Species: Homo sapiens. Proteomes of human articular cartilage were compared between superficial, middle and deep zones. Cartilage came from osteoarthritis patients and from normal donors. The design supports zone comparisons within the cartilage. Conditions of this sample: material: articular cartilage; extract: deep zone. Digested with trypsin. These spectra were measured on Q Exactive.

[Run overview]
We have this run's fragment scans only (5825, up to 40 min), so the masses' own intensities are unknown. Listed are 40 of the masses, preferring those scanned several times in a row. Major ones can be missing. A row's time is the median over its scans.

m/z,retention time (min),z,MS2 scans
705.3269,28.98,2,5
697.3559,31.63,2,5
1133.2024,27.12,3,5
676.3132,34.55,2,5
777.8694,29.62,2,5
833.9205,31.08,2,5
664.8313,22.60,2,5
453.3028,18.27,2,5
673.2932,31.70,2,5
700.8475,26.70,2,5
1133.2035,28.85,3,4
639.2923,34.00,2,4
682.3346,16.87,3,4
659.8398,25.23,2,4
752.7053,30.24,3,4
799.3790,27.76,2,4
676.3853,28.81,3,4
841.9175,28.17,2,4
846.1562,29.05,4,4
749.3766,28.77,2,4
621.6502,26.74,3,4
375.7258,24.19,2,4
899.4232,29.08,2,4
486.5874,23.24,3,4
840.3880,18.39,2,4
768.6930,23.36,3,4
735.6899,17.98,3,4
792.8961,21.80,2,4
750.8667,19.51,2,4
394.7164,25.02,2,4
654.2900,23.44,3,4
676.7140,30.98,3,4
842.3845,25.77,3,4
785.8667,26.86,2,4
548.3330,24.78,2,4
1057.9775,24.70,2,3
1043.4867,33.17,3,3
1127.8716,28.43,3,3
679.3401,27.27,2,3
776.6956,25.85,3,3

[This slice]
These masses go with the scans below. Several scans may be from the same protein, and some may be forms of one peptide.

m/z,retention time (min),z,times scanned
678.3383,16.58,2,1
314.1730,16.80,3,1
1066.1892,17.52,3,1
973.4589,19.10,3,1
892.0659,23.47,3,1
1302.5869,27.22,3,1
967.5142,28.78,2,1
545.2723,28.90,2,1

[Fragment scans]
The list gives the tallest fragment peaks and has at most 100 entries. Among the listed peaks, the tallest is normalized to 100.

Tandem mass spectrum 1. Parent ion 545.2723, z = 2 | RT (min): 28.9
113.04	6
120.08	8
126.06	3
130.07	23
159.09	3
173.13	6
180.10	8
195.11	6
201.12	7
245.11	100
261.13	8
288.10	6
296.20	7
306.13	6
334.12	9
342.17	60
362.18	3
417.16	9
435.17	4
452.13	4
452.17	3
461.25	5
Fragment annotation: y2 245.11, y3 342.17, internal M(ox)WT-H2O 417.16, internal M(ox)W 334.12, internal IM(ox) 261.13, b2 201.12, b3-H2O 296.20, a2 173.13, internal PP 195.11, internal M(ox)W-CO 306.13, b4 461.25, internal M(ox)WT 435.17, internal TIM(ox) 362.18, immonium W 159.09
Call: VTIM(ox)WTPPE
Certainty: 85%
Alternatives: VTIMW(ox)TPPE (10%)
The peaks do not settle the modification site.

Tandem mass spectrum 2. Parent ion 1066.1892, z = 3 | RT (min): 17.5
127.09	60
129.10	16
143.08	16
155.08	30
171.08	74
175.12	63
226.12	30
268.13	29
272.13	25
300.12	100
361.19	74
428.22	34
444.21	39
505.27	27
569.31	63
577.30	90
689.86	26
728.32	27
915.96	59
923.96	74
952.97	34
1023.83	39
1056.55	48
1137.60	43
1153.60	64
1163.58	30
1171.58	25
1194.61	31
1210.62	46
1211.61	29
Fragment annotation: nothing assigned
Call: unidentified

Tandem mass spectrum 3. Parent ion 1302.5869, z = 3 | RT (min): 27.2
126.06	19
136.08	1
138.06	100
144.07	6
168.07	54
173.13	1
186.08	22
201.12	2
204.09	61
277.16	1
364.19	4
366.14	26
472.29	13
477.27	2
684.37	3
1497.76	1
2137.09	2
Fragment annotation: nothing assigned
Call: none found

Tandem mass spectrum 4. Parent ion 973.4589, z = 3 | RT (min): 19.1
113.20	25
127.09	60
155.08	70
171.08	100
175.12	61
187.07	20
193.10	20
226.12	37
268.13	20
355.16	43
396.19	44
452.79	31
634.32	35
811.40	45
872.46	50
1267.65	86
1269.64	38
Fragment annotation: internal P(ox)G 171.08, y13 1267.65, b2 155.08, y1 175.12, a2 127.09, y9 872.46, y17^2 811.40, internal P(ox)GPQ 396.19, internal SGPP(ox) 355.16, internal PQ 226.12, y13^2 634.32, internal GPP(ox) 268.13
Call: GPTGSP(ox)GTSGPP(ox)GSAGPP(ox)GSP(ox)GPQGSTGPQGIR
Certainty: 25%

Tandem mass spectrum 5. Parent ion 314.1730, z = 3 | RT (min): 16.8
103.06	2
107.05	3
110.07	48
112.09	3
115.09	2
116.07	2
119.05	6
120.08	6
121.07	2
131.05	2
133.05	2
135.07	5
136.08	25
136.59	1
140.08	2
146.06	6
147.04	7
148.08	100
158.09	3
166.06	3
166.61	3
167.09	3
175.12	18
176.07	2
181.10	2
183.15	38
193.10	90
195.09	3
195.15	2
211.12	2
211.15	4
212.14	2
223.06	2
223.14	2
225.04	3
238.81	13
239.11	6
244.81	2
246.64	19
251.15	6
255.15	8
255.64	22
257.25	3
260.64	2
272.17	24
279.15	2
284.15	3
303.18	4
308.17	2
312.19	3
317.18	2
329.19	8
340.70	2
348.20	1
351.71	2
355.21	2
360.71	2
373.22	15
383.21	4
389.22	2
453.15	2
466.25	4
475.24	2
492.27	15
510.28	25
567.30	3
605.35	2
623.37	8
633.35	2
Fragment annotation: a1 193.10, immonium H 110.07, internal PI-CO 183.15, y4 510.28, immonium Y 136.08, y2 272.17, y4^2 255.64, y4-H2O^2 246.64, y1 175.12, y3 373.22, y4-H2O 492.27, y5 623.37, y2-NH3 255.15, internal HT 239.11, internal IH 251.15, y5-H2O^2 303.18, internal PI 211.15, immonium R-NH3 112.09, y5^2 312.19, y1-NH3 158.09, y6^2 360.71, y3-H2O 355.21, internal HT-CO 211.12, y6-H2O^2 351.71, y5-H2O 605.35, internal PIH 348.20, y2^2 136.59
Call: (cam)-YPIHTPR
Certainty: 70%

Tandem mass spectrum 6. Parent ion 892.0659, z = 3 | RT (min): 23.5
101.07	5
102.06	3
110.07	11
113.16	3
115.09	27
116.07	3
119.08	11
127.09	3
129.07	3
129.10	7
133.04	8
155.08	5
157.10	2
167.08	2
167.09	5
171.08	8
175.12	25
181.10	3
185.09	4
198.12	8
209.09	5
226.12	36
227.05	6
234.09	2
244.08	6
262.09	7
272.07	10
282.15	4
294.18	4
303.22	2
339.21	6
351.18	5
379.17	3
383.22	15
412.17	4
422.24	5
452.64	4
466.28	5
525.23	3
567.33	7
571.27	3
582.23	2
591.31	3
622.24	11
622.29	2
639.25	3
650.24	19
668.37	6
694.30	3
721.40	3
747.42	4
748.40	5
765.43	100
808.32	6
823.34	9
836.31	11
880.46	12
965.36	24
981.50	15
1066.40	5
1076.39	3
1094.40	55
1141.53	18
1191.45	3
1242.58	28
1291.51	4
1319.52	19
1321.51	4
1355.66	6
Fragment annotation: y6 765.43, b9 1094.40, internal PQ 226.12, y10 1242.58, y1 175.12, b8 965.36, b11 1319.52, b6 650.24, y9 1141.53, y8 981.50, y6^2 383.22, y7 880.46, immonium H 110.07, b7 836.31, a6 622.24, b2 272.07, internal PQ-CO 198.12, a1 133.04, internal TC(cam) 262.09, y4 567.33, a2 244.08, a7 808.32, y5 668.37, internal PQI 339.21, y11 1355.66, y3 466.28, y6-NH3 748.40, internal Q(-nh3)P 209.09, immonium Q 101.07, a9 1066.40, y6-H2O 747.42, internal PS 185.09, a11 1291.51, internal PSGH 379.17, internal Q(-nh3)P-CO 181.10, immonium E 102.06, y9^2 571.27, b10 1191.45, internal PSGHWE 694.30, internal PTTYK 591.31, b9-H2O 1076.39, internal HWEE 582.23, internal PS-CO 157.10, y2 303.22, internal TC(cam)-CO 234.09, internal PS-H2O 167.08
Call: C(cam)Q(-nh3)PSGHWEEPQITC(cam)TDPTTYKR
Certainty: 75%

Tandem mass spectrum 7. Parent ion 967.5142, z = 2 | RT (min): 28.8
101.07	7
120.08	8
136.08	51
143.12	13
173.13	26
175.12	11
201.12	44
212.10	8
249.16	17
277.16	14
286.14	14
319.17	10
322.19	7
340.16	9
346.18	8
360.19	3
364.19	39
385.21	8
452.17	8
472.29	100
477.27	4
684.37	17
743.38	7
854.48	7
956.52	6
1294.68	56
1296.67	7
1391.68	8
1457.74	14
Fragment annotation: y4 472.29, y12 1294.68, immonium Y 136.08, b2 201.12, b3 364.19, a2 173.13, y6 684.37, internal YL-CO 249.16, y13 1457.74, internal YL 277.16, y1 175.12, internal PNQ 340.16, internal PN 212.10, b3-H2O 346.18, y8 854.48, immonium Q 101.07, b4 477.27
Call: TVYLYPNQTGLPDPLSR
Certainty: 99%

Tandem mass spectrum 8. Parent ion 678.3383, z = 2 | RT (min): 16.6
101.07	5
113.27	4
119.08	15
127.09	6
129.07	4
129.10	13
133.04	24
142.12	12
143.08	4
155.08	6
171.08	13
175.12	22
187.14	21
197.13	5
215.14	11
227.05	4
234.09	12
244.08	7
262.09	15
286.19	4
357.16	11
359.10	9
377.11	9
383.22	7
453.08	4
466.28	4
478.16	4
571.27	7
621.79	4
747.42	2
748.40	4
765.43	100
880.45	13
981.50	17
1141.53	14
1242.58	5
Fragment annotation: y6 765.43, immonium C(cam) 133.04, y1 175.12, a2 187.14, y8 981.50, internal TC(cam) 262.09, y9 1141.53, y7 880.45, internal TC(cam)-CO 234.09, b3-H2O 357.16, b2 215.14, internal C(cam)TD-H2O 359.10, internal C(cam)TD 377.11, internal TC(cam)-H2O 244.08, y6^2 383.22, y9^2 571.27, b2-H2O 197.13, y10 1242.58, y2-NH3 286.19, y6-NH3 748.40, internal TC(cam)TD 478.16, y3 466.28, y10^2 621.79, y6-H2O 747.42
Call: ITC(cam)TDPTTYKR
Certainty: 99%

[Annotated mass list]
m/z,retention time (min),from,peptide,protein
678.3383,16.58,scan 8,ITC(cam)TDPTTYKR,ACAN
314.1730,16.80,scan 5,(cam)-YPIHTPR (uncertain),"ACAN, if the peptide is right"
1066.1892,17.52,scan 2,unlabelled,-
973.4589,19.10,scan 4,GPTGSP(ox)GTSGPP(ox)GSAGPP(ox)GSP(ox)GPQGSTGPQGIR (only a guess),"COL5A2, if the peptide is right"
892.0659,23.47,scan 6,C(cam)Q(-nh3)PSGHWEEPQITC(cam)TDPTTYKR (uncertain),"ACAN, if the peptide is right"
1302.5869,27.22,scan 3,unlabelled,-
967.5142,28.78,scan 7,TVYLYPNQTGLPDPLSR,ACAN
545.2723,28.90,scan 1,VTIM(ox)WTPPE (site uncertain),FN1

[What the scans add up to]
- Scans 7 and 8: 2 peptides of Aggrecan core protein (ACAN, P16112). These scans cover residues 652-668 and 2501-2511 of its 2530 residues. Scans 5 and 6 may belong here too.